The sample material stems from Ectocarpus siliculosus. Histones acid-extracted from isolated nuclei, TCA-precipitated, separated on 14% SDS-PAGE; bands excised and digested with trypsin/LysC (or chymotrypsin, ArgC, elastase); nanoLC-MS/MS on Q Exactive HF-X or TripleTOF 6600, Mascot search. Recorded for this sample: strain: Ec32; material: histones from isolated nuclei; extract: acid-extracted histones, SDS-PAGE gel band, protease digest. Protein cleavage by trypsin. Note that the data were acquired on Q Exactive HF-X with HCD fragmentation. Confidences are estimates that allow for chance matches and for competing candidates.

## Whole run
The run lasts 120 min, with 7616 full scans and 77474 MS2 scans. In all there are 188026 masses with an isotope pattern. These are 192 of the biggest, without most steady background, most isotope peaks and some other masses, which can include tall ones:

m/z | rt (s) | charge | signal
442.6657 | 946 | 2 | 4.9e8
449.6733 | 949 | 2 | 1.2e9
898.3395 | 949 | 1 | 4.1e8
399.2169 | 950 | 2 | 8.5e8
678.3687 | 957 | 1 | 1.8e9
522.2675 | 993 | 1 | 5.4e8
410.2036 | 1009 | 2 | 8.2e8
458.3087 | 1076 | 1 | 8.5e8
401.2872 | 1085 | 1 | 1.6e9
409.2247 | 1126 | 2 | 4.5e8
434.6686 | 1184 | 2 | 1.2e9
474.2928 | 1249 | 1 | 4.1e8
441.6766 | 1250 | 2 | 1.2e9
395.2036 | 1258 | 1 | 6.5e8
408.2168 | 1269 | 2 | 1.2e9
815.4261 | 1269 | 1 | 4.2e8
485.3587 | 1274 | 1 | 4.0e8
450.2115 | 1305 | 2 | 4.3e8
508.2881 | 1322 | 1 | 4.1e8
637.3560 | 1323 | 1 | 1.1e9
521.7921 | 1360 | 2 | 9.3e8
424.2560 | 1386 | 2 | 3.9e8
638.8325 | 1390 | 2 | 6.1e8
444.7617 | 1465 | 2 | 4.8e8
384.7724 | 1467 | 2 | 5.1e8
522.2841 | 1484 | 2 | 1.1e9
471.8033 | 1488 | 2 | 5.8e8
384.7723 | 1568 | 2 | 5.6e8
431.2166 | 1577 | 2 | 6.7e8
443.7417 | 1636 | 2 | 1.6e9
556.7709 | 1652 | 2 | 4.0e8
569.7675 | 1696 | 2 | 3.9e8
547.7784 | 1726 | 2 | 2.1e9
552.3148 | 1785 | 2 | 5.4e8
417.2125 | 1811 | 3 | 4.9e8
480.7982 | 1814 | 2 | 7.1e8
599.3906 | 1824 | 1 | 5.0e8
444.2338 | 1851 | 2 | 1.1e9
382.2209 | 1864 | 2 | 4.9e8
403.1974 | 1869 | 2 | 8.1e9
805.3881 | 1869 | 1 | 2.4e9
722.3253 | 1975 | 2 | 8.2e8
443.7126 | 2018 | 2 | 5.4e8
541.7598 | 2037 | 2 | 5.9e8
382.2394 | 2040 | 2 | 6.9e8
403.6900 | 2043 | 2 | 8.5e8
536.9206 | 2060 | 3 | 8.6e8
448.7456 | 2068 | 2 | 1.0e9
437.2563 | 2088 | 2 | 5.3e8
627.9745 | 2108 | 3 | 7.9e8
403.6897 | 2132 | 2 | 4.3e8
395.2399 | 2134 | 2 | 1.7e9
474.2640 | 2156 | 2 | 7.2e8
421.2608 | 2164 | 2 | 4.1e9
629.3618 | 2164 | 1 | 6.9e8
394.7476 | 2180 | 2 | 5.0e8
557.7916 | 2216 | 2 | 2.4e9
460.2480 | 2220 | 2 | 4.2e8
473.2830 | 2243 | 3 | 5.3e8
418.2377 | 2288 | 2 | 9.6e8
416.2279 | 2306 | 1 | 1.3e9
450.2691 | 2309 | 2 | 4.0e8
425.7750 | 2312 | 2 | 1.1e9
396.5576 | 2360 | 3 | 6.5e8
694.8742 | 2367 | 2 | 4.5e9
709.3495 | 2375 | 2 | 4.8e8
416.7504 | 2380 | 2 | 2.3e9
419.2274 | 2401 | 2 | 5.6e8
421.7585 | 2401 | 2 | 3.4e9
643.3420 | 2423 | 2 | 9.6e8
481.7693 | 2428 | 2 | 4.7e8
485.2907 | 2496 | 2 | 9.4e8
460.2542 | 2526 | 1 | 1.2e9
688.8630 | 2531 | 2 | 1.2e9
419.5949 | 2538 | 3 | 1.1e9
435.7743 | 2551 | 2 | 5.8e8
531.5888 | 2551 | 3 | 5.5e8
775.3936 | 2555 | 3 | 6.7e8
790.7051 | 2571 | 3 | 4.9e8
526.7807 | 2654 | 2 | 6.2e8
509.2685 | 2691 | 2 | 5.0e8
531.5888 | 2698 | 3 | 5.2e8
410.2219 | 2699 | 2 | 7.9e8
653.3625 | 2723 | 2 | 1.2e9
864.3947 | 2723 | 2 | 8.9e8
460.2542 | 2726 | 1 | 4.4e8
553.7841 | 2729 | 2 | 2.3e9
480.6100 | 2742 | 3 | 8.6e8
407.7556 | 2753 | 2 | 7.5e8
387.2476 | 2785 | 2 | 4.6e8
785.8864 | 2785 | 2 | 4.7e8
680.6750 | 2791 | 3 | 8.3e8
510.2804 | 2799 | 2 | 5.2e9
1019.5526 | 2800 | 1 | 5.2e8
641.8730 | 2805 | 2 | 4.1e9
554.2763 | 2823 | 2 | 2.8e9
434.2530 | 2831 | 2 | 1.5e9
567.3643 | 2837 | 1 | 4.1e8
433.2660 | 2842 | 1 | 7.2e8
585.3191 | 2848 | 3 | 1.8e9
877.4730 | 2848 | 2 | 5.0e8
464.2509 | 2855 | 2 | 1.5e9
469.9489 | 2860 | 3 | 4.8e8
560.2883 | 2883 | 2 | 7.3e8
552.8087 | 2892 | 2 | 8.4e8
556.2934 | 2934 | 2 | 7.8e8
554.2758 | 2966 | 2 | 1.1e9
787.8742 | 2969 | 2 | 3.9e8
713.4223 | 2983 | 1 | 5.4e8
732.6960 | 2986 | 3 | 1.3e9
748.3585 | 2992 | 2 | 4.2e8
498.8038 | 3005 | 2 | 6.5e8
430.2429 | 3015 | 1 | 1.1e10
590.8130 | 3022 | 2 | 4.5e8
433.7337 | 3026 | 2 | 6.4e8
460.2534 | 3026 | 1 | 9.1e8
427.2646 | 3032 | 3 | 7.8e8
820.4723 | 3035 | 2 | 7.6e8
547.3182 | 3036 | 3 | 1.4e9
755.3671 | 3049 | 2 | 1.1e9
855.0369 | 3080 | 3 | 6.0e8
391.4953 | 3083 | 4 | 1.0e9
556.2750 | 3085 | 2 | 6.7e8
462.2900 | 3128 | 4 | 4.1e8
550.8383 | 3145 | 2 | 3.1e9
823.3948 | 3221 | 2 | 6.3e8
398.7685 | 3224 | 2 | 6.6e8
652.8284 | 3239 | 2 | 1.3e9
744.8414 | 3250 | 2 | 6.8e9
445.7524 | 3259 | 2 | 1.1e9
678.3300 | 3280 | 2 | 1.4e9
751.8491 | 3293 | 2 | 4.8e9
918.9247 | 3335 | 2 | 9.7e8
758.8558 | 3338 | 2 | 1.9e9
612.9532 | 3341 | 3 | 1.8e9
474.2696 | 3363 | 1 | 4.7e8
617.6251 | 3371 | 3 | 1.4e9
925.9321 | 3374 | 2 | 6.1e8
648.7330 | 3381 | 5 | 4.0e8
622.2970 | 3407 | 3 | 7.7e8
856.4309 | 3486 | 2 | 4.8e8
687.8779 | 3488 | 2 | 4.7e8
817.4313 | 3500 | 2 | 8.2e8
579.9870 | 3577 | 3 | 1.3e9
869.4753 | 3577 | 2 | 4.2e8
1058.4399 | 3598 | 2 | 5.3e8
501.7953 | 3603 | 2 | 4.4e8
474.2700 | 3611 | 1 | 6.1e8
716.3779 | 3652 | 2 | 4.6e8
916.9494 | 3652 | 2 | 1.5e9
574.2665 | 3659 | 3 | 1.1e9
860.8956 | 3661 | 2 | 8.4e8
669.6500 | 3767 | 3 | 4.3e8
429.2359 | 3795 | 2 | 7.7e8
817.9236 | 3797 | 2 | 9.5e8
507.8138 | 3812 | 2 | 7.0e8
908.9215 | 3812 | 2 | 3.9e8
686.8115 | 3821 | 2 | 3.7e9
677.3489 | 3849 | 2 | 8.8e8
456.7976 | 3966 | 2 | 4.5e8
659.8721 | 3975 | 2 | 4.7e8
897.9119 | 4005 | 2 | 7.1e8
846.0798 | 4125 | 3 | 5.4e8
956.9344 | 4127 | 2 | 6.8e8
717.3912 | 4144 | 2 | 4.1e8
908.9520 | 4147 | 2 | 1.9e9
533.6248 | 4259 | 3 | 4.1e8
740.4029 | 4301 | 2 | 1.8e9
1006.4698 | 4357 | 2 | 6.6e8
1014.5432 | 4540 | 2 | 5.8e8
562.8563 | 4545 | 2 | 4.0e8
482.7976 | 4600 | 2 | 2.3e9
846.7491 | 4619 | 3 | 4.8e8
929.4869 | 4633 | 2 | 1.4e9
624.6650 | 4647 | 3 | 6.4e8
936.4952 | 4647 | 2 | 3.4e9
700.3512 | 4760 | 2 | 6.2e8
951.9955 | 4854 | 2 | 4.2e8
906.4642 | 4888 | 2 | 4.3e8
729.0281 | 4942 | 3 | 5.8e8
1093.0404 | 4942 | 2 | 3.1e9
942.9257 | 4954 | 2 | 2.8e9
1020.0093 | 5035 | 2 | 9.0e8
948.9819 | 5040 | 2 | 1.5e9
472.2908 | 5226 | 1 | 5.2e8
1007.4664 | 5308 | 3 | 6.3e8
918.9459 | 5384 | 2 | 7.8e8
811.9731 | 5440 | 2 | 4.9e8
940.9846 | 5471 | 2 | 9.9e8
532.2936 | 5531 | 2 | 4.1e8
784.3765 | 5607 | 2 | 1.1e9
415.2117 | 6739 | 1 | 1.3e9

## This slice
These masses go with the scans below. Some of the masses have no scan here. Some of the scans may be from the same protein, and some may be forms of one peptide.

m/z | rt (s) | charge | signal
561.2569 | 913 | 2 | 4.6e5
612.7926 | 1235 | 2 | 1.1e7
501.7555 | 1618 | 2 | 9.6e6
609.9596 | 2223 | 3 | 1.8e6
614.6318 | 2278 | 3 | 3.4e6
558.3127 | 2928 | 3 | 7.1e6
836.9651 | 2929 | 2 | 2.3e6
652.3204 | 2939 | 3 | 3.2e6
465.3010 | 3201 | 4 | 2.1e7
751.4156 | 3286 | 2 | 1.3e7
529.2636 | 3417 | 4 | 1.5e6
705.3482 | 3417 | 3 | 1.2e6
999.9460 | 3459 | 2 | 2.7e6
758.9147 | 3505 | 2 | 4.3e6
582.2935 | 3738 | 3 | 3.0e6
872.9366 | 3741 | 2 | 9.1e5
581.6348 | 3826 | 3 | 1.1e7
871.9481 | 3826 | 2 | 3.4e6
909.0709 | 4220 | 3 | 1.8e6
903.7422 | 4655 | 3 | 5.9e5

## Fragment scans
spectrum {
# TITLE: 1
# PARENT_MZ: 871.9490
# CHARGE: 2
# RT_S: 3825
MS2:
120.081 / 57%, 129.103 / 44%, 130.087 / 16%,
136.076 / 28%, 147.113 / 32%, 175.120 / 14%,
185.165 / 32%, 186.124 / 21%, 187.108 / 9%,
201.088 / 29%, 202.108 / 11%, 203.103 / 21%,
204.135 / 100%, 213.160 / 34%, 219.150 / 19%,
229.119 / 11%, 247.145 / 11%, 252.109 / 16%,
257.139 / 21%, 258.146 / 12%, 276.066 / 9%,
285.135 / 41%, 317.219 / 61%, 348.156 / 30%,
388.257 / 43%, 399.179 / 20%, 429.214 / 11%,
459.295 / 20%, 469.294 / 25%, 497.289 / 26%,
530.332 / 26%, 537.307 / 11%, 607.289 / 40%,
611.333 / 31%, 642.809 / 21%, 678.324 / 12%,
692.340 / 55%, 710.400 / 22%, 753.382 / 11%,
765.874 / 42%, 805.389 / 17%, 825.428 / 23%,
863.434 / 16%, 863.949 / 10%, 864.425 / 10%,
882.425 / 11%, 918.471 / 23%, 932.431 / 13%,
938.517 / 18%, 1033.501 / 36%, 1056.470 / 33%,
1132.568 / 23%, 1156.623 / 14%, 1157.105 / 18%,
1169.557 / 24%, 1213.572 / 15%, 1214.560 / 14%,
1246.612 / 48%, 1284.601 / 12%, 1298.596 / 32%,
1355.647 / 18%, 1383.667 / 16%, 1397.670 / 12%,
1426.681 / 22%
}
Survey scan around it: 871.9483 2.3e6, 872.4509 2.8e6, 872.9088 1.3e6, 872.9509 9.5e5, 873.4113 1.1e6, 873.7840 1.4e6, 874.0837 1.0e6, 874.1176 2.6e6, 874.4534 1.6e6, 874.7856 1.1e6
Peak annotations: 147.113 [y(1) +K]; 204.135 [y(2) +G]; 317.219 [y(3) +L]; 388.257 [y(4) +A]; 459.295 [y(5) +A]; 530.332 [y(6) +A]; 805.389 [y(8) +C[Carbamidomethyl]D]; 918.471 [y(9) +L]; 1033.501 [y(10) +D]; 1132.568 [y(11) +V]; 1246.612 [y(12) +N]; 1383.667 [y(13) +H]; 692.340 [y(13)^2]; 765.874 [y(14)^2 +F]; 213.160 [b(2) +LV]; 497.289 [b(4) +FH]; 611.333 [b(5) +N]; 710.400 [b(6) +V]; 825.428 [b(7) +D]; 938.517 [b(8) +L]; 1213.572 [b(10) +C[Carbamidomethyl]D]; 607.289 [b(10)^2]; 1284.601 [b(11) +A]; 642.809 [b(11)^2]; 1355.647 [b(12) +A]; 678.324 [b(12)^2]; 1426.681 [b(13) +A]; 129.103 [y(1)-H2O]; 130.087 [y(1)-NH3]; 186.124 [y(2)-H2O]; 187.108 [y(2)-NH3]; 185.165 [a(2)]; 469.294 [a(4)]; 863.434 [precursor-NH3^2]; 219.150 [int. VF-CO]; 229.119 [int. DL]; 247.145 [int. VF]; 252.109 [int. HN]; 257.139 [int. FH-CO]; 276.066 [int. C[Carbamidomethyl]D]; 285.135 [int. FH]; 399.179 [int. FHN]; 120.081 [imm(F)]
Top candidate: LVFHNVDLC[Carbamidomethyl]DAAALGK
Chance of being right: 99%
From: UDP-glucose 4-epimerase (Esi_0132_0038, D8LEL5)

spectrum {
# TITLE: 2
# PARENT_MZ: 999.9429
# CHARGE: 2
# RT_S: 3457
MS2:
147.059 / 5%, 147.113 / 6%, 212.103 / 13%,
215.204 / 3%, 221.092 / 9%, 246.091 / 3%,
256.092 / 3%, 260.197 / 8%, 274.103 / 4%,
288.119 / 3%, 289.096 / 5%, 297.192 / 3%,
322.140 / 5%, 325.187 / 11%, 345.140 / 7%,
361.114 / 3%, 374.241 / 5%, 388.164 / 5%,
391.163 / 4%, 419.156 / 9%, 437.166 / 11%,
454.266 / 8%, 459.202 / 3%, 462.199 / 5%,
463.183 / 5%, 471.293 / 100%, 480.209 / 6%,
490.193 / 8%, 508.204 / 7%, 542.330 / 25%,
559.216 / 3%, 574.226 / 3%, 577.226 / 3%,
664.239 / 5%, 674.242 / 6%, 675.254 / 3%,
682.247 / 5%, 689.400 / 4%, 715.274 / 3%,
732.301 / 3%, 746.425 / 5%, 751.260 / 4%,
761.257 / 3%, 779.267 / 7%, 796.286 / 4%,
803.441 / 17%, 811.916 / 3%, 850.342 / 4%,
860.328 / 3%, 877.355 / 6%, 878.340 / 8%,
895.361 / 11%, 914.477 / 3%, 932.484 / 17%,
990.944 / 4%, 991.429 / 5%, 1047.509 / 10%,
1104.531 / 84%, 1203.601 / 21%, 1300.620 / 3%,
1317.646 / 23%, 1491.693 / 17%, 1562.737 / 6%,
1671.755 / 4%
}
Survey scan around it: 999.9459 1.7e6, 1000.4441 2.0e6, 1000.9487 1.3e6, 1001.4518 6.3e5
Peak annotations: 147.113 [y(1) +K]; 260.197 [y(2) +I]; 374.241 [y(3) +N]; 471.293 [y(4) +P]; 542.330 [y(5) +A]; 689.400 [y(6) +F]; 746.425 [y(7) +G]; 803.441 [y(8) +G]; 932.484 [y(9) +E]; 1047.509 [y(10) +D]; 1104.531 [y(11) +G]; 1203.601 [y(12) +V]; 1317.646 [y(13) +N]; 1491.693 [y(14) +C[Propionamide]]; 1562.737 [y(15) +A]; 221.092 [b(2) +YG]; 322.140 [b(3) +T]; 437.166 [b(4) +D]; 508.204 [b(5) +A]; 682.247 [b(6) +C[Propionamide]]; 796.286 [b(7) +N]; 895.361 [b(8) +V]; 454.266 [y(4)-NH3]; 914.477 [y(9)-H2O]; 1300.620 [y(13)-NH3]; 419.156 [b(4)-H2O]; 490.193 [b(5)-H2O]; 664.239 [b(6)-H2O]; 779.267 [b(7)-NH3]; 877.355 [b(8)-H2O]; 878.340 [b(8)-NH3]; 480.209 [a(5)]; 990.944 [precursor-H2O^2]; 991.429 [precursor-NH3^2]; 212.103 [int. PN]; 246.091 [int. AC[Propionamide]]; 256.092 [int. GTD-H2O]; 274.103 [int. GTD]; 288.119 [int. TDA]; 289.096 [int. C[Propionamide]N]; 325.187 [int. PNI]; 345.140 [int. GTDA]; 388.164 [int. C[Propionamide]NV]; 391.163 [int. EGGF]; 459.202 [int. AC[Propionamide]NV]
Top candidate: YGTDAC[Propionamide]NVGDEGGFAPNIK
Chance of being right: 90%
From: phosphopyruvate hydratase (Esi_0100_0065, D8LCB2)

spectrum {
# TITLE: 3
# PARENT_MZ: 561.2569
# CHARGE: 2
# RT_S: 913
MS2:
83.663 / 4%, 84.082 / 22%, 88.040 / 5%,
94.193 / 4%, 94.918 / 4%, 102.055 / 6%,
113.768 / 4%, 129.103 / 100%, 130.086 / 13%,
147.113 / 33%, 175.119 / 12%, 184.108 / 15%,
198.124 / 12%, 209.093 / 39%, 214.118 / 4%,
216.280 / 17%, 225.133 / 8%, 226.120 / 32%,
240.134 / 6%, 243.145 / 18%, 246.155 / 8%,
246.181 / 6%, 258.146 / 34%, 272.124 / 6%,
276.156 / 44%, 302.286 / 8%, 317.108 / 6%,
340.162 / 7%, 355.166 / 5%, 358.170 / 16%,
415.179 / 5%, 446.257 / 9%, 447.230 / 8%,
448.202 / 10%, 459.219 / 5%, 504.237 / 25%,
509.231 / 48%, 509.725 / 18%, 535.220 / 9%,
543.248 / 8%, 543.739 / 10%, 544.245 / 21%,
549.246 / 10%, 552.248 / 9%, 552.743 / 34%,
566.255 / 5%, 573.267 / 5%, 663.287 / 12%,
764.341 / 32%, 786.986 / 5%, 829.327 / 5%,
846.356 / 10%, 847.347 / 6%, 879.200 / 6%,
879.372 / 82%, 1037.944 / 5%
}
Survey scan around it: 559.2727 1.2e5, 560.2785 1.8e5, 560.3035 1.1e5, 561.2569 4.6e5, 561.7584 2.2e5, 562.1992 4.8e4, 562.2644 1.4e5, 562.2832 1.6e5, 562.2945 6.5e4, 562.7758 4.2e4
Peak annotations: 147.113 [y(1) +K]; 276.156 [y(2) +E]; 448.202 [y(4) +GD]; 549.246 [y(5) +T]; 663.287 [y(6) +N]; 764.341 [y(7) +T]; 879.372 [y(8) +D]; 504.237 [y(9)^2 +K]; 243.145 [b(2) +NK]; 358.170 [b(3) +D]; 459.219 [b(4) +T]; 573.267 [b(5) +N]; 846.356 [b(8) +TGD]; 129.103 [y(1)-H2O]; 130.086 [y(1)-NH3]; 258.146 [y(2)-H2O]; 225.133 [b(2)-H2O]; 226.120 [b(2)-NH3]; 340.162 [b(3)-H2O]; 829.327 [b(8)-NH3]; 552.248 [precursor-H2O^2]; 552.743 [precursor-NH3^2]; 84.082 [imm(K-NH3)]; 88.040 [imm(D)]; 102.055 [imm(E)]
Top candidate: NKDTNTGDEK
Chance of being right: 99%
From: phosphopyruvate hydratase (Esi_0100_0065, D8LCB2)

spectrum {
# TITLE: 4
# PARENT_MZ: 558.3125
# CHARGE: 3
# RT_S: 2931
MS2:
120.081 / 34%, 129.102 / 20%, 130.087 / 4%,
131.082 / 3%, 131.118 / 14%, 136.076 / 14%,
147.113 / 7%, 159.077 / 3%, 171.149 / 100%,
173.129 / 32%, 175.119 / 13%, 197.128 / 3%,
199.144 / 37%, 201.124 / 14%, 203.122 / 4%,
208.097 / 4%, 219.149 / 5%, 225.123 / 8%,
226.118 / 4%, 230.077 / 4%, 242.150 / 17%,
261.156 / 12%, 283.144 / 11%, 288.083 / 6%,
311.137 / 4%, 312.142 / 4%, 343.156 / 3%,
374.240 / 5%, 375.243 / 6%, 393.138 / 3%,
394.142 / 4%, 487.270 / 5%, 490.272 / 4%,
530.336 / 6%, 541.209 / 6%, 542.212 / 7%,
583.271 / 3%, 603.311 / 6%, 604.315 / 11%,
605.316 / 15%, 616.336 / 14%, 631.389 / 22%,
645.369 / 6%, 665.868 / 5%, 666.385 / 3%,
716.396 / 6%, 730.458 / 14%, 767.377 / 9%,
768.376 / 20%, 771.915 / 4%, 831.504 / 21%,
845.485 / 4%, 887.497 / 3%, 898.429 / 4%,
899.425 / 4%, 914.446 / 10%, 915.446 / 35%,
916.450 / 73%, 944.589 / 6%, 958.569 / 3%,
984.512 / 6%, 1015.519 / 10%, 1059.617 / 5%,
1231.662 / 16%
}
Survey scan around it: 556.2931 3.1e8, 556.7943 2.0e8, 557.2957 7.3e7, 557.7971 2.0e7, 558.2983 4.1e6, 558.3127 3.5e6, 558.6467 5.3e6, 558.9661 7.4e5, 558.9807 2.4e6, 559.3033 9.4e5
Peak annotations: 175.119 [y(1) +R]; 530.336 [y(4) +NIK]; 631.389 [y(5) +T]; 730.458 [y(6) +V]; 831.504 [y(7) +T]; 944.589 [y(8) +L]; 1059.617 [y(9) +D]; 1231.662 [y(11) +GD]; 616.336 [y(11)^2]; 665.868 [y(12)^2 +V]; 716.396 [y(13)^2 +T]; 242.150 [b(2) +IQ]; 771.915 [y(14)-NH3^2]; 225.123 [b(2)-NH3]; 288.083 [int. GDD]
Top candidate: IQTVGDDLTVTNIKR
Chance of being right: 99%
From: phosphopyruvate hydratase (Esi_0100_0065, D8LCB2)

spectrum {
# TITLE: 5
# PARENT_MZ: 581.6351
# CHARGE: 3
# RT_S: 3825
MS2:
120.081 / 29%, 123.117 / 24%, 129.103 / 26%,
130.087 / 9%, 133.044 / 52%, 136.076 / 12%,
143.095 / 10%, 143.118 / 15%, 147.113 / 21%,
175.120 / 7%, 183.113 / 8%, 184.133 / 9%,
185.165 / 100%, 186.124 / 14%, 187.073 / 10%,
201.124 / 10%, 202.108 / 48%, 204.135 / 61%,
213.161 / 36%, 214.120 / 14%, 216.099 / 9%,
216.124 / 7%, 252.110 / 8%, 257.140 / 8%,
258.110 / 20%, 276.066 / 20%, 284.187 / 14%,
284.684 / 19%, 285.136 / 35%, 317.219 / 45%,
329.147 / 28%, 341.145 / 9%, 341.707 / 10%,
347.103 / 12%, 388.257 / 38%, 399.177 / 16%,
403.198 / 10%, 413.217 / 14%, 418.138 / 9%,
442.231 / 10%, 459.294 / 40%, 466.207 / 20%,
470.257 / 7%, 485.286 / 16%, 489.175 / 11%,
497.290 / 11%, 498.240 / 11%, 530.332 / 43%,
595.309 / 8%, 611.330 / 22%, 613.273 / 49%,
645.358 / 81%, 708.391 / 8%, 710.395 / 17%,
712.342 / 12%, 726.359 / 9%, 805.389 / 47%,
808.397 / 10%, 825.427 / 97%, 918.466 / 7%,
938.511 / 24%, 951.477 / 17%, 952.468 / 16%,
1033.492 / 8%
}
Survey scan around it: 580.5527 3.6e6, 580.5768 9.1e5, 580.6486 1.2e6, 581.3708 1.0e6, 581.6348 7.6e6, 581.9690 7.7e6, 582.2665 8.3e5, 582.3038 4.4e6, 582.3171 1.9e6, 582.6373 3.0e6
Same neutral mass as scan 1, at another charge and at about the same time. The peaks in common include that scan's y(2), y(3), y(4), y(5), y(6), y(8), y(9) and y(10).
Peak annotations: 147.113 [y(1) +K]; 204.135 [y(2) +G]; 317.219 [y(3) +L]; 388.257 [y(4) +A]; 459.294 [y(5) +A]; 530.332 [y(6) +A]; 645.358 [y(7) +D]; 805.389 [y(8) +C[Carbamidomethyl]]; 403.198 [y(8)^2]; 918.466 [y(9) +L]; 1033.492 [y(10) +D]; 213.161 [b(2) +LV]; 497.290 [b(4) +FH]; 611.330 [b(5) +N]; 710.395 [b(6) +V]; 825.427 [b(7) +D]; 413.217 [b(7)^2]; 938.511 [b(8) +L]; 129.103 [y(1)-H2O]; 130.087 [y(1)-NH3]; 186.124 [y(2)-H2O]; 808.397 [b(7)-NH3]; 185.165 [a(2)]; 187.073 [int. DA]; 214.120 [int. NV]; 252.110 [int. HN]; 257.140 [int. FH-CO]; 258.110 [int. DAA]; 276.066 [int. C[Carbamidomethyl]D]; 285.136 [int. FH]; 329.147 [int. NVD]; 347.103 [int. C[Carbamidomethyl]DA]; 399.177 [int. FHN]; 418.138 [int. C[Carbamidomethyl]DAA]; 442.231 [int. NVDL]; 466.207 [int. HNVD]; 120.081 [imm(F)]; 133.044 [imm(C(cam))]
Top candidate: LVFHNVDLC[Carbamidomethyl]DAAALGK
Chance of being right: 99%
From: UDP-glucose 4-epimerase (Esi_0132_0038, D8LEL5)

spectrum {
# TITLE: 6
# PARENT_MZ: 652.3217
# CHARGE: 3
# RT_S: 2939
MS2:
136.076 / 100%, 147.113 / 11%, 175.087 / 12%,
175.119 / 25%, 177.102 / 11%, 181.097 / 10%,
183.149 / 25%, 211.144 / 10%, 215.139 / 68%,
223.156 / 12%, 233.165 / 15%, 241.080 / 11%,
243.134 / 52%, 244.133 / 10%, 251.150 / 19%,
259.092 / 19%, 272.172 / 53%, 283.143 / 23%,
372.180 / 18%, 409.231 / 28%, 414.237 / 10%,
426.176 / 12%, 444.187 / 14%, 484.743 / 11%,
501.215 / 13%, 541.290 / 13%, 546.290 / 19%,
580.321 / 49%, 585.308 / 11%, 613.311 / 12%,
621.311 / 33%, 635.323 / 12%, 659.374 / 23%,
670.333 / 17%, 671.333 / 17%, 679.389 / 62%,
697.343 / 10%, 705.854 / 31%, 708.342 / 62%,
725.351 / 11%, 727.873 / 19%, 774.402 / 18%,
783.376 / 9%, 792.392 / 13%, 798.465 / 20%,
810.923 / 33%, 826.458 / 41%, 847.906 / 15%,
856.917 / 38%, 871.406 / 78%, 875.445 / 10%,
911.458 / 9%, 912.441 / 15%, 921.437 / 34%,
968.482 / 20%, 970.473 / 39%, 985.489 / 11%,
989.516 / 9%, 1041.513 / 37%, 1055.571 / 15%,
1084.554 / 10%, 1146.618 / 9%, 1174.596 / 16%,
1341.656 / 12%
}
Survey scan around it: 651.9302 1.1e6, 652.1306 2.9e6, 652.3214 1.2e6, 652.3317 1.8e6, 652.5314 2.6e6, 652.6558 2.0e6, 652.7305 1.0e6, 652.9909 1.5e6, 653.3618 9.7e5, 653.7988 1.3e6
Peak annotations: 175.119 [y(1) +R]; 621.311 [y(5)]; 708.342 [y(6) +S]; 871.406 [y(7) +Y]; 970.473 [y(8) +V]; 1041.513 [y(9) +A]; 585.308 [y(10)^2 +K]; 1341.656 [y(12) +GD]; 727.873 [y(13)^2 +L]; 792.392 [y(14)^2 +E]; 856.917 [y(15)^2 +E]; 921.437 [y(16)^2 +E]; 243.134 [b(2) +IE]; 372.180 [b(3) +E]; 501.215 [b(4) +E]; 671.333 [b(6) +LG]; 985.489 [b(9) +DKA]; 1084.554 [b(10) +V]; 847.906 [y(15)-H2O^2]; 912.441 [y(16)-H2O^2]; 215.139 [a(2)]; 241.080 [int. EE-H2O]; 259.092 [int. EE]; 414.237 [int. LGDK]; 136.076 [imm(Y)]
Top candidate: IEEELGDKAVYSGQNFR
Chance of being right: 99%
From: phosphopyruvate hydratase (Esi_0100_0065, D8LCB2)

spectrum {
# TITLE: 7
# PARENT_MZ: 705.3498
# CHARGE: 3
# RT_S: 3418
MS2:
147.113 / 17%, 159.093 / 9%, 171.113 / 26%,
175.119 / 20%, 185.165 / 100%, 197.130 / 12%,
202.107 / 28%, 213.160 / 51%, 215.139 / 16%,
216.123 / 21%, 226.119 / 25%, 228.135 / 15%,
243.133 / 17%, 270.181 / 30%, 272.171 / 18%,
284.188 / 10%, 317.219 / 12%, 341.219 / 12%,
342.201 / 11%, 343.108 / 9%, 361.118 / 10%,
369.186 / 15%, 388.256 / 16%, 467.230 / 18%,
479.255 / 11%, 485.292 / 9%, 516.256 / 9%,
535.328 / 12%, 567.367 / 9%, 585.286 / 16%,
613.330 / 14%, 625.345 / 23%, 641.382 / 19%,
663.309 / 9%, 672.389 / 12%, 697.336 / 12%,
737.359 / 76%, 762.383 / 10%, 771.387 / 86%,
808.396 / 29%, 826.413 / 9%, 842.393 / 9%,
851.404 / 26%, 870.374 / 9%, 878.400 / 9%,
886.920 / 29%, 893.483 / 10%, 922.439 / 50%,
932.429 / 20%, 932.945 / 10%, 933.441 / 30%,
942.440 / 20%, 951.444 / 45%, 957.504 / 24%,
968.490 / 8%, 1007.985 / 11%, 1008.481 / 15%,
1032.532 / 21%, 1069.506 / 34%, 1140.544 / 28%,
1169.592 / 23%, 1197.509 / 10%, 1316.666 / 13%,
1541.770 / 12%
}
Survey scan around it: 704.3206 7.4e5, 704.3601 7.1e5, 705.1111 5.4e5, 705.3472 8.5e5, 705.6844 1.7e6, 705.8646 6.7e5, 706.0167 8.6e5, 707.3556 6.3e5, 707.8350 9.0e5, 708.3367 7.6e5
Peak annotations: 147.113 [y(1) +K]; 317.219 [y(3) +GL]; 388.256 [y(4) +A]; 535.328 [y(5) +F]; 672.389 [y(6) +H]; 1032.532 [y(9) +SC[Carbamidomethyl]I]; 1169.592 [y(10) +H]; 1316.666 [y(11) +F]; 1541.770 [y(13) +PQ]; 771.387 [y(13)^2]; 851.404 [y(14)^2 +C[Carbamidomethyl]]; 886.920 [y(15)^2 +A]; 951.444 [y(16)^2 +E]; 1007.985 [y(17)^2 +L]; 213.160 [b(2) +VL]; 342.201 [b(3) +E]; 762.383 [y(13)-H2O^2]; 842.393 [y(14)-H2O^2]; 942.440 [y(16)-H2O^2]; 185.165 [a(2)]; 171.113 [int. GL]; 215.139 [int. LE-CO]; 226.119 [int. PQ]; 243.133 [int. LE]; 343.108 [int. EAC[Carbamidomethyl]-H2O]; 361.118 [int. EAC[Carbamidomethyl]]; 1008.481 [y(17)^2 iso1]
Top candidate: VLEAC[Carbamidomethyl]PQFHSC[Carbamidomethyl]IHFAGLK
Chance of being right: 99%
From: UDP-glucose 4-epimerase (Esi_0132_0038, D8LEL5)

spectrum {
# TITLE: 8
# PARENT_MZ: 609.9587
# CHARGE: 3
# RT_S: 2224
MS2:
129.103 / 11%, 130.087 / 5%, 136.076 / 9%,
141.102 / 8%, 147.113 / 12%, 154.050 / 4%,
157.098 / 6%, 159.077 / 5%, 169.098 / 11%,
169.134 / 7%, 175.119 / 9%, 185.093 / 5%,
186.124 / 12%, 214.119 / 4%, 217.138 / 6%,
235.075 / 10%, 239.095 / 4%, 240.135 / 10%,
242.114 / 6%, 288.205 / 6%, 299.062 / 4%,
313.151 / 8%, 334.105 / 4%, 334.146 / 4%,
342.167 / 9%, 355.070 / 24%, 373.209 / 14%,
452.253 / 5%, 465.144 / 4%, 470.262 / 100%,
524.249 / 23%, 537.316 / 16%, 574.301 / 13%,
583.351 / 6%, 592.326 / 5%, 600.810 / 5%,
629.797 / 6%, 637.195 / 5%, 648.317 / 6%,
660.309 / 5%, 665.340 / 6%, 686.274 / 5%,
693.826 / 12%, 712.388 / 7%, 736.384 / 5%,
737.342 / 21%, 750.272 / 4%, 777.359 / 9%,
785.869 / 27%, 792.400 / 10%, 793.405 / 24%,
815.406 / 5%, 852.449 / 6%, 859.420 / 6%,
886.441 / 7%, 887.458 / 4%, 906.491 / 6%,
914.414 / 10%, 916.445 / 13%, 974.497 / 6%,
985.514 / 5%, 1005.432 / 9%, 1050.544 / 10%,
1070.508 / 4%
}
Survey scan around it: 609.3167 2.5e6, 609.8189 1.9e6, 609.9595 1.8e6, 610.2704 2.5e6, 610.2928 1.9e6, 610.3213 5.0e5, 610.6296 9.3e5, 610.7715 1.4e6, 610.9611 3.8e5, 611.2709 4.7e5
Peak annotations: 175.119 [y(1) +R]; 288.205 [y(2) +L]; 648.317 [y(5) +AC[Carbamidomethyl]E]; 777.359 [y(6) +E]; 914.414 [y(7) +H]; 1070.508 [y(9) +GV]; 629.797 [y(11)^2 +ST]; 693.826 [y(13)^2 +GA]; 737.342 [y(14)^2 +S]; 785.869 [y(15)^2 +P]; 524.249 [y(15)^3]; 159.077 [b(2) +AS]; 240.135 [b(3)-H2O]; 242.114 [int. PSG]; 313.151 [int. PSGA]
Top candidate: ASVPSGASTGVHEAC[Carbamidomethyl]ELR
Chance of being right: 99%
From: phosphopyruvate hydratase (Esi_0100_0065, D8LCB2)

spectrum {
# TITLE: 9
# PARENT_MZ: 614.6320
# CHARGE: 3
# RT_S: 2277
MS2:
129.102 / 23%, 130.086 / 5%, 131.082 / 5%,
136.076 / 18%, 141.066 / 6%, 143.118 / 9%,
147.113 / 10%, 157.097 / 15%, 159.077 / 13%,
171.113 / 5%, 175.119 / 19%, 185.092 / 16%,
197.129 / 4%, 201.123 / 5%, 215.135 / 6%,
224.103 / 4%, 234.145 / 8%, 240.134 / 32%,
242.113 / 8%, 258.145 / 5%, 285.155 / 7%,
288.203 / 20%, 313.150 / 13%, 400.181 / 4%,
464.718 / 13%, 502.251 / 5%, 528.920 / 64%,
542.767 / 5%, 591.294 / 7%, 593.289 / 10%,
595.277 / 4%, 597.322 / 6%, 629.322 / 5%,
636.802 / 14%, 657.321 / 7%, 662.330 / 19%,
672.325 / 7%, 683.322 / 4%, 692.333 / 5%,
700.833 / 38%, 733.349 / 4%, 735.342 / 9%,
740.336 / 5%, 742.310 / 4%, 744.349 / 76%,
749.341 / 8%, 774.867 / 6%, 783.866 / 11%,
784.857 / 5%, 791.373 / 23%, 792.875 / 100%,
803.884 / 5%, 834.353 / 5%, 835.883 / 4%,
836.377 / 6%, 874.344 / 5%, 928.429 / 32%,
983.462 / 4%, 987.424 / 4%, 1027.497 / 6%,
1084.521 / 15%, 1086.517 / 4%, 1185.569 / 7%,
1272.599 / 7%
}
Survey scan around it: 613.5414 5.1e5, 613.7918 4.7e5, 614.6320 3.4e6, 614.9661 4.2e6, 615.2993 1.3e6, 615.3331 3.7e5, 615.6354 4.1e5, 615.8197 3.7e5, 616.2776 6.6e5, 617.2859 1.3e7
Against scan 8, this peptide measures about 14.02 Da heavier. Recurring here: that scan's b(2), y(1) and y(2). Shifted by that mass, divided by the ion's charge: scan 8's y(5) to 662.330, y(6) to 791.373, y(7) to 928.429, y(9) to 1084.521, y(11)^2 to 636.802.
Peak annotations: 175.119 [y(1) +R]; 288.203 [y(2) +L]; 591.294 [y(4) +C[Propionamide]E]; 662.330 [y(5) +A]; 791.373 [y(6) +E]; 928.429 [y(7) +H]; 464.718 [y(7)^2]; 1027.497 [y(8) +V]; 1084.521 [y(9) +G]; 542.767 [y(9)^2]; 1185.569 [y(10) +T]; 593.289 [y(10)^2]; 1272.599 [y(11) +S]; 636.802 [y(11)^2]; 672.325 [y(12)^2 +A]; 700.833 [y(13)^2 +G]; 744.349 [y(14)^2 +S]; 792.875 [y(15)^2 +P]; 528.920 [y(15)^3]; 159.077 [b(2) +AS]; 258.145 [b(3) +V]; 657.321 [b(8)]; 735.342 [y(14)-H2O^2]; 783.866 [y(15)-H2O^2]; 141.066 [b(2)-H2O]; 240.134 [b(3)-H2O]; 131.082 [a(2)]; 629.322 [a(8)]; 129.102 [int. GV-CO]; 157.097 [int. GV]; 185.092 [int. PS]; 197.129 [int. VP]; 224.103 [int. PSG-H2O]; 242.113 [int. PSG]; 313.150 [int. PSGA]; 400.181 [int. PSGAS]
Top candidate: ASVPSGASTGVHEAC[Propionamide]ELR
Chance of being right: 75%
From: phosphopyruvate hydratase (Esi_0100_0065, D8LCB2), if the peptide is right

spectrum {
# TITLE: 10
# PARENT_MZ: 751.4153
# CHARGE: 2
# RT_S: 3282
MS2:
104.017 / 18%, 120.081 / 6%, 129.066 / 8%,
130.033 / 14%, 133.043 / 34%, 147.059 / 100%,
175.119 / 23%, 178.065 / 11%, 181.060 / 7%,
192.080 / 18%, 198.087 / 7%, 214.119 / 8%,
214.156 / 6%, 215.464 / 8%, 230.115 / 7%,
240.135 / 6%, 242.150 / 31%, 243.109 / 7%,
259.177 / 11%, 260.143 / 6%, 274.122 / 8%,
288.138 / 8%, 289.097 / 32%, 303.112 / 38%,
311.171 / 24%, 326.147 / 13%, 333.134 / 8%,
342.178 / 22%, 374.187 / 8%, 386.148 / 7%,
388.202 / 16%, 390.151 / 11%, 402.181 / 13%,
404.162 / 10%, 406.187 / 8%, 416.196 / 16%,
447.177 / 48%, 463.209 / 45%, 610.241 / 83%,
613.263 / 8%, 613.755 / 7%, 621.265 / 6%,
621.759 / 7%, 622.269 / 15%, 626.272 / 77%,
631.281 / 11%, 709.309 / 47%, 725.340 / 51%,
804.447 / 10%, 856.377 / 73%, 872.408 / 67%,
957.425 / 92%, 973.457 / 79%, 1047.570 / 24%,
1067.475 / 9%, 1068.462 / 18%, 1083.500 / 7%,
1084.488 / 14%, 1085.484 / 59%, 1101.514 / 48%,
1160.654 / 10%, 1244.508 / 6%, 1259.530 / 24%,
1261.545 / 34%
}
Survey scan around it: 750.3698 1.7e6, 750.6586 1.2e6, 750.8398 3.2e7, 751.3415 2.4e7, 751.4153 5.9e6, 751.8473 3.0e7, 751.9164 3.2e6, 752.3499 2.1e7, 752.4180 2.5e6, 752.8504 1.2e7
Peak annotations: 804.447 [y(8)]; 1047.570 [y(11) +GSV]; 1160.654 [y(12) +I]; 214.119 [b(2) +VN]; 342.178 [b(3) +Q]
Top candidate: VNQIGSVSESIAAVK
Chance of being right: 90%
From: phosphopyruvate hydratase (Esi_0100_0065, D8LCB2)

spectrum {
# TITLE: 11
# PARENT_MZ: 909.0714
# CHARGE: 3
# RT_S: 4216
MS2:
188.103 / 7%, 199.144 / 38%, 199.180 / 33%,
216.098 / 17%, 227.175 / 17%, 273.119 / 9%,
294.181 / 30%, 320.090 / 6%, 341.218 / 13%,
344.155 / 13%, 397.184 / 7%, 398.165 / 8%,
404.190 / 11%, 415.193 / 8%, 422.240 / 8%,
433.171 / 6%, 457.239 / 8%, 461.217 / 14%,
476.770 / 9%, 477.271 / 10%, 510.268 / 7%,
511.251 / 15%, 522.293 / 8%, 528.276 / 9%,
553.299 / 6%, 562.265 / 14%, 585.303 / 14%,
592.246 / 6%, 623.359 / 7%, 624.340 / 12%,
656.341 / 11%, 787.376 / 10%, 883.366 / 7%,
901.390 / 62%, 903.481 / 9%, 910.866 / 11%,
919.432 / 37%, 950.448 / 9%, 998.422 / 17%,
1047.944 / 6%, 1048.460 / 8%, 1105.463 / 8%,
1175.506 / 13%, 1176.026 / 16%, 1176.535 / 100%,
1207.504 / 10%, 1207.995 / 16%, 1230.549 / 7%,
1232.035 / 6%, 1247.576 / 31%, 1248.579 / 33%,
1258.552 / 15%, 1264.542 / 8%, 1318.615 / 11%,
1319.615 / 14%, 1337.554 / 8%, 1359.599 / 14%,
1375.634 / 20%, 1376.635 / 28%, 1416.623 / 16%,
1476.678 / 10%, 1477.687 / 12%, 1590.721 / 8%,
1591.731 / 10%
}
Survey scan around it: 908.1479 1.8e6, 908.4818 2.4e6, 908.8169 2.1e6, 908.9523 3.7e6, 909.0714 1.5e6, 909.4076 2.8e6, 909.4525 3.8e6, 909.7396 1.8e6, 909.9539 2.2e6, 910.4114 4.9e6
Peak annotations: 294.181 [y(2) +FK]; 522.293 [y(4) +LD]; 1337.554 [y(11)]; 998.422 [y(17)^2]; 1047.944 [y(18)^2 +V]; 1105.463 [y(19)^2 +D]; 1207.504 [y(21)^2 +GM[Oxidation]]; 199.144 [b(2) +VV]; 910.866 [y(15)-NH3^2]; 1207.995 [y(21)^2 iso1]
Top candidate: VVIGM[Oxidation]DVASSEFHTSDSM[Oxidation]YDLDFK
Chance of being right: 90%
From: phosphopyruvate hydratase (Esi_0100_0065, D8LCB2)
Apparently also in the isolation window: LINTGAAPEYMAYQFK, 2+, precursor 908.95. Ions: 227.175 [b(2)]; 341.218 [b(3)]; 422.240 [y(3)]; 585.303 [y(4)]; 656.341 [y(5)]; 787.376 [y(6)]; 950.448 [y(7)]; 1176.535 [y(9)]; 1247.576 [y(10)]; 1318.615 [y(11)]; 1375.634 [y(12)]; 1476.678 [y(13)]; 1590.721 [y(14)]

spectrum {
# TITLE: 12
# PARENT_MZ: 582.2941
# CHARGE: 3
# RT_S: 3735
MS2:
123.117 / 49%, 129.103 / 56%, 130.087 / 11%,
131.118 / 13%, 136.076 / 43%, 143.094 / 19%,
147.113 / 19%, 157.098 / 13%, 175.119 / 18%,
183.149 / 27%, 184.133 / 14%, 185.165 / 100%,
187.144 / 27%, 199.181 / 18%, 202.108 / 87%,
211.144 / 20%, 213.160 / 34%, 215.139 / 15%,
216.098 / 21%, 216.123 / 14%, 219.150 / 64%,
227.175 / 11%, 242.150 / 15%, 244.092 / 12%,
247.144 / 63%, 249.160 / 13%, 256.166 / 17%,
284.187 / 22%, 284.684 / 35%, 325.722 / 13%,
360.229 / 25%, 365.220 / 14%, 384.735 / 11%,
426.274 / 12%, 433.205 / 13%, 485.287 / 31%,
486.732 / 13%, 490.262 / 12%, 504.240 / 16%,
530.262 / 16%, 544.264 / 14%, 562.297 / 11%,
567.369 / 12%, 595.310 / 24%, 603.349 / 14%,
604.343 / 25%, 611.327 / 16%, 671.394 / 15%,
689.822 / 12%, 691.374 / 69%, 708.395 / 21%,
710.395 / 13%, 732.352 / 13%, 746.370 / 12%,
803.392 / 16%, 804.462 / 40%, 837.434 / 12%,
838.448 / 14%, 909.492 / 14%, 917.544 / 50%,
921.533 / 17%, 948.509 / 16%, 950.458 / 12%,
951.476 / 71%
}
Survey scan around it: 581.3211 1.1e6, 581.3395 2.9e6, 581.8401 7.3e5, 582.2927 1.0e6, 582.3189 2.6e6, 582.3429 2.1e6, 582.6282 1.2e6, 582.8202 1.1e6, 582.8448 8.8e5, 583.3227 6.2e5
Peak annotations: 147.113 [y(1) +K]; 433.205 [y(4) +GND]; 504.240 [y(5) +A]; 732.352 [y(7) +DL]; 803.392 [y(8) +A]; 950.458 [y(9) +F]; 544.264 [y(10)^2 +H]; 689.822 [y(12)^2 +YQ]; 746.370 [y(13)^2 +L]; 530.262 [y(14)^3 +P]; 157.098 [b(2) +GV]; 130.087 [y(1)-NH3]; 129.103 [a(2)]; 136.076 [imm(Y)]
Top candidate: GVPLYQHFADLAGNDK
Chance of being right: 99%
From: phosphopyruvate hydratase (Esi_0100_0065, D8LCB2)

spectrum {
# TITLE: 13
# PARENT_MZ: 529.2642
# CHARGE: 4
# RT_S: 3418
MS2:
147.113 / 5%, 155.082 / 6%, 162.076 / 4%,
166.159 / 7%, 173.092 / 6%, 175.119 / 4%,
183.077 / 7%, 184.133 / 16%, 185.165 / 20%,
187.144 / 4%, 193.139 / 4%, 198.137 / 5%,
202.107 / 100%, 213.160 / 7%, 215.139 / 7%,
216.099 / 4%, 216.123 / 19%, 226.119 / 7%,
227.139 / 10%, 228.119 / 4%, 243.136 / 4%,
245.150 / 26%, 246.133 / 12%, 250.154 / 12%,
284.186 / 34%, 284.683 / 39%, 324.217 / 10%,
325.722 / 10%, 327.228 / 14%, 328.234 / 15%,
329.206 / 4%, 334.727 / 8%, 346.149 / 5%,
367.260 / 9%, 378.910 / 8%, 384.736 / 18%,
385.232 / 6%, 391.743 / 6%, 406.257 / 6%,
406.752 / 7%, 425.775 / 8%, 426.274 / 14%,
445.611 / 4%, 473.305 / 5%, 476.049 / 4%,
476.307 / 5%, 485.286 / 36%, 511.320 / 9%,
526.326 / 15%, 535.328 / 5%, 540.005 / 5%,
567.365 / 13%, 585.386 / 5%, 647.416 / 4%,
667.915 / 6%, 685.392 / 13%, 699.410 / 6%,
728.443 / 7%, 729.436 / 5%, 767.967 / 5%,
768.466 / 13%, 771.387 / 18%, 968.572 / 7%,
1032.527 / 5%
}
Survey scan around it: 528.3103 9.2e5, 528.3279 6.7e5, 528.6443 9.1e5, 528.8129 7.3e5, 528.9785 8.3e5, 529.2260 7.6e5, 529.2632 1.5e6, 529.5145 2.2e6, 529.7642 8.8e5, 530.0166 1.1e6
Same neutral mass as scan 7, at another charge and at about the same time. Recurring here: that scan's b(2), y(1), y(5), y(9) and y(13)^2.
Peak annotations: 147.113 [y(1) +K]; 535.328 [y(5)]; 1032.527 [y(9)]; 771.387 [y(13)^2]; 213.160 [b(2) +VL]; 185.165 [a(2)]
Top candidate: VLEAC[Carbamidomethyl]PQFHSC[Carbamidomethyl]IHFAGLK
Chance of being right: 90%
From: UDP-glucose 4-epimerase (Esi_0132_0038, D8LEL5)

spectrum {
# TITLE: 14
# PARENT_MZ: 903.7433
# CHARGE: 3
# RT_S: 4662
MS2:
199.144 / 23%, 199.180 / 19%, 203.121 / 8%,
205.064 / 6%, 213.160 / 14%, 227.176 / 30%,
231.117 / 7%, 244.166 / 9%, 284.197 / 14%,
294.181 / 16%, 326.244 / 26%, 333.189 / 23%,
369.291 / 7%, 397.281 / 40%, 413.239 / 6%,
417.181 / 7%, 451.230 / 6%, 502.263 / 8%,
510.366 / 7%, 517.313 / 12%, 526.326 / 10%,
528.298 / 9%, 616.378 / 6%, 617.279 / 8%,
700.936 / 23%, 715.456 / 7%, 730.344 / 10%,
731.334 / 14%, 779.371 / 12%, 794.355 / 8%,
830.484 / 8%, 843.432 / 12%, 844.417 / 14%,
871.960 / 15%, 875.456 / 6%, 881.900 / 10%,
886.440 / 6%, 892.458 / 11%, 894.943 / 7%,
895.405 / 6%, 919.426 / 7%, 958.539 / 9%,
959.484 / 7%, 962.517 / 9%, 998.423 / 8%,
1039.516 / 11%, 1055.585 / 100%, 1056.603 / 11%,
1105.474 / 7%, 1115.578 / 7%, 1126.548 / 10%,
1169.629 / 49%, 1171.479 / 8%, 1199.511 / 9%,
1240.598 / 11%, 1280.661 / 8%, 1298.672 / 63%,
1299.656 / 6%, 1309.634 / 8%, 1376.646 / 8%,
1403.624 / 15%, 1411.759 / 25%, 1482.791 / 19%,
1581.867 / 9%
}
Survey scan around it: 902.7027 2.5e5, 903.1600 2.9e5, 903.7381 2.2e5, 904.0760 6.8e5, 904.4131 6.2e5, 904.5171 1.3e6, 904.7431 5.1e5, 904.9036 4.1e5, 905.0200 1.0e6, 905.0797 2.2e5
Against scan 11, this peptide measures about 15.98 Da lighter. Recurring here: that scan's b(2), y(2), y(17)^2 and y(19)^2. Shifted by that mass, divided by the ion's charge: that scan's y(21)^2 to 1199.511.
Peak annotations: 294.181 [y(2) +FK]; 998.423 [y(17)^2]; 1105.474 [y(19)^2 +DV]; 1199.511 [y(21)^2 +GM]; 199.144 [b(2) +VV]; 959.484 [b(10)]; 881.900 [b(17)^2]
Top candidate: VVIGMDVASSEFHTSDSM[Oxidation]YDLDFK
Chance of being right: 90%
From: phosphopyruvate hydratase (Esi_0100_0065, D8LCB2)

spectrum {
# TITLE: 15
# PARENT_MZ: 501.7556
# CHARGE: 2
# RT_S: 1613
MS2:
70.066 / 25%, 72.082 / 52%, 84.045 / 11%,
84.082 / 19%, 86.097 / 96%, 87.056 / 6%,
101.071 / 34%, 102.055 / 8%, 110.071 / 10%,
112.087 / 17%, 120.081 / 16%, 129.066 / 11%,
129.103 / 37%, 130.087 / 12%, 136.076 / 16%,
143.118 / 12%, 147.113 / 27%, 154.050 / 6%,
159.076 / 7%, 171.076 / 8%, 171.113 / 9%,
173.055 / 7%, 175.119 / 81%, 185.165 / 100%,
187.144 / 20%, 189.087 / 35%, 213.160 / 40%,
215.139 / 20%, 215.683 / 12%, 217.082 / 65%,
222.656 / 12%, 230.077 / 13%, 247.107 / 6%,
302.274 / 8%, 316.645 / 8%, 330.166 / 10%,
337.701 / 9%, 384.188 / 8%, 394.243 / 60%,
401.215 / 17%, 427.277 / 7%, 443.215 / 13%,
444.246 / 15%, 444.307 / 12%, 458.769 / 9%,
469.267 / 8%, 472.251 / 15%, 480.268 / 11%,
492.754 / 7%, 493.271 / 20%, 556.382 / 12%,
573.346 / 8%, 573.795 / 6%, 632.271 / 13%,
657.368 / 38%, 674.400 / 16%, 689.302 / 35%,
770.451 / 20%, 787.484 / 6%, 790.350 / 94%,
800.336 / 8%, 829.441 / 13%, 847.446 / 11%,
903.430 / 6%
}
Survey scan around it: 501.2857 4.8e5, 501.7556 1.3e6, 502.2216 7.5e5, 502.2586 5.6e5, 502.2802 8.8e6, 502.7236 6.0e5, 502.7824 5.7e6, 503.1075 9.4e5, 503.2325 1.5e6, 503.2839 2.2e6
Peak annotations: 175.119 [y(1) +R]; 401.215 [y(3) +PE]; 472.251 [y(4) +A]; 632.271 [y(5) +C[Carbamidomethyl]]; 316.645 [y(5)^2]; 689.302 [y(6) +G]; 790.350 [y(7) +T]; 903.430 [y(8) +L]; 213.160 [b(2) +VL]; 384.188 [y(3)-NH3]; 443.215 [y(8)-H2O^2]; 185.165 [a(2)]; 492.754 [precursor-H2O^2]; 159.076 [int. TG]; 187.144 [int. LT-CO]; 215.139 [int. LT]; 70.066 [imm(P)]; 72.082 [imm(V)]; 84.045 [imm(E-H2O)]; 86.097 [imm(L/I)]; 102.055 [imm(E)]; 112.087 [imm(R-NH3)]
Top candidate: VLTGC[Carbamidomethyl]APER
Chance of being right: 99%
From: UDP-glucose 4-epimerase (Esi_0132_0038, D8LEL5)

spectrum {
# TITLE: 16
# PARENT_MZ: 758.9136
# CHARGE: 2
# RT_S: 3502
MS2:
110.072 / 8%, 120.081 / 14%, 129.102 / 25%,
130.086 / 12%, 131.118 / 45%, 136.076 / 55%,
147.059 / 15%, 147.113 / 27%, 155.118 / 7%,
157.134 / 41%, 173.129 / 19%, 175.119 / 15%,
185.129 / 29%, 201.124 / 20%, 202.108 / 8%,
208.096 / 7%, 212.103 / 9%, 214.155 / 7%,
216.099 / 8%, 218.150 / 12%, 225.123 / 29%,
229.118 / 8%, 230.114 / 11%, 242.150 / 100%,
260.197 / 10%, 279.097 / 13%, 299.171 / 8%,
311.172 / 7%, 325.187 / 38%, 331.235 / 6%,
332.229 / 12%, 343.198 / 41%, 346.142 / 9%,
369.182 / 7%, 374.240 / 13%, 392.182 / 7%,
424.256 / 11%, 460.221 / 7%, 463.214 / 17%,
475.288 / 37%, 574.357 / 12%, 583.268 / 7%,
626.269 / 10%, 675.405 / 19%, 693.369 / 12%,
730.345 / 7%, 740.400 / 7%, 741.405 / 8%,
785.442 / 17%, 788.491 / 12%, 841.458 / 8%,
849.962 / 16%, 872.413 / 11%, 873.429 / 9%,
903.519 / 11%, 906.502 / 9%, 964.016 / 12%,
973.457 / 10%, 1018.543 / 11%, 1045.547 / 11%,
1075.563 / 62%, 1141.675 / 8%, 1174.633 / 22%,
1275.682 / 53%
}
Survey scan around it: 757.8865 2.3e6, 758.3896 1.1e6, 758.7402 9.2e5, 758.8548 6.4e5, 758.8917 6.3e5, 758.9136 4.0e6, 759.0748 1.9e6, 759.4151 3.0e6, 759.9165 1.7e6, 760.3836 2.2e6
Relative to scan 4, the neutral mass is about 156.10 Da lighter. Shared peaks include scan 4's b(2). Shifted by that mass: scan 4's y(4) to 374.240 (y(3) here), y(5) to 475.288 (y(4) here), y(6) to 574.357 (y(5) here), y(7) to 675.405 (y(6) here), y(8) to 788.491 (y(7) here).
Peak annotations: 147.113 [y(1) +K]; 260.197 [y(2) +I]; 374.240 [y(3) +N]; 475.288 [y(4) +T]; 574.357 [y(5) +V]; 675.405 [y(6) +T]; 788.491 [y(7) +L]; 903.519 [y(8) +D]; 1018.543 [y(9) +D]; 1075.563 [y(10) +G]; 1174.633 [y(11) +V]; 1275.682 [y(12) +T]; 242.150 [b(2) +IQ]; 343.198 [b(3) +T]; 129.102 [y(1)-H2O]; 130.086 [y(1)-NH3]; 693.369 [y(13)-H2O^2]; 225.123 [b(2)-NH3]; 325.187 [b(3)-H2O]; 424.256 [b(4)-H2O]; 214.155 [a(2)]; 173.129 [int. TV-CO]; 201.124 [int. TV]; 212.103 [int. QT-H2O]; 216.099 [int. TN]; 229.118 [int. DL]; 230.114 [int. QT]
Top candidate: IQTVGDDLTVTNIK
Chance of being right: 99%
From: phosphopyruvate hydratase (Esi_0100_0065, D8LCB2)

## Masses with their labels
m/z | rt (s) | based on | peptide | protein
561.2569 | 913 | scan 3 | NKDTNTGDEK | phosphopyruvate hydratase (D8LCB2)
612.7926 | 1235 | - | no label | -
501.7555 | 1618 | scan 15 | VLTGC[Carbamidomethyl]APER | UDP-glucose 4-epimerase (D8LEL5)
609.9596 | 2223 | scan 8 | ASVPSGASTGVHEAC[Carbamidomethyl]ELR | phosphopyruvate hydratase (D8LCB2)
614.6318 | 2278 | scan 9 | ASVPSGASTGVHEAC[Propionamide]ELR (uncertain) | phosphopyruvate hydratase (D8LCB2), if the peptide is right
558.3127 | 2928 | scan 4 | IQTVGDDLTVTNIKR | phosphopyruvate hydratase (D8LCB2)
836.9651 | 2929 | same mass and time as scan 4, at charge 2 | IQTVGDDLTVTNIKR | phosphopyruvate hydratase (D8LCB2)
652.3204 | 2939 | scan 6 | IEEELGDKAVYSGQNFR | phosphopyruvate hydratase (D8LCB2)
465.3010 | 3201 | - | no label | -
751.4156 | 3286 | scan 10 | VNQIGSVSESIAAVK | phosphopyruvate hydratase (D8LCB2)
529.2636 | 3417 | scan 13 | VLEAC[Carbamidomethyl]PQFHSC[Carbamidomethyl]IHFAGLK | UDP-glucose 4-epimerase (D8LEL5)
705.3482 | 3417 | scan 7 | VLEAC[Carbamidomethyl]PQFHSC[Carbamidomethyl]IHFAGLK | UDP-glucose 4-epimerase (D8LEL5)
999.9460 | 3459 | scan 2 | YGTDAC[Propionamide]NVGDEGGFAPNIK | phosphopyruvate hydratase (D8LCB2)
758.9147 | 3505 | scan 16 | IQTVGDDLTVTNIK | phosphopyruvate hydratase (D8LCB2)
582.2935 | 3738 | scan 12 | GVPLYQHFADLAGNDK | phosphopyruvate hydratase (D8LCB2)
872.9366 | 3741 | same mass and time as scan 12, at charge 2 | GVPLYQHFADLAGNDK | phosphopyruvate hydratase (D8LCB2)
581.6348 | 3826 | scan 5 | LVFHNVDLC[Carbamidomethyl]DAAALGK | UDP-glucose 4-epimerase (D8LEL5)
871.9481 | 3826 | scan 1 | LVFHNVDLC[Carbamidomethyl]DAAALGK | UDP-glucose 4-epimerase (D8LEL5)
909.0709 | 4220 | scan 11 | VVIGM[Oxidation]DVASSEFHTSDSM[Oxidation]YDLDFK | phosphopyruvate hydratase (D8LCB2)
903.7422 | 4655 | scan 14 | VVIGMDVASSEFHTSDSM[Oxidation]YDLDFK | phosphopyruvate hydratase (D8LCB2)

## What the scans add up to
- Scans 1, 5, 7, 13 and 15: 3 peptides of UDP-glucose 4-epimerase (Esi_0132_0038, D8LEL5). These scans cover residues 52-94 of its 282 residues.
- Scans 2, 3, 4, 6, 8, 10, 11, 12, 14 and 16: 9 peptides of phosphopyruvate hydratase (Esi_0100_0065, D8LCB2). These scans cover residues 76-93, 167-182, 240-258, 280-313, 358-372, 389-403 and 458-474 of its 480 residues. Scan 9 may belong here too.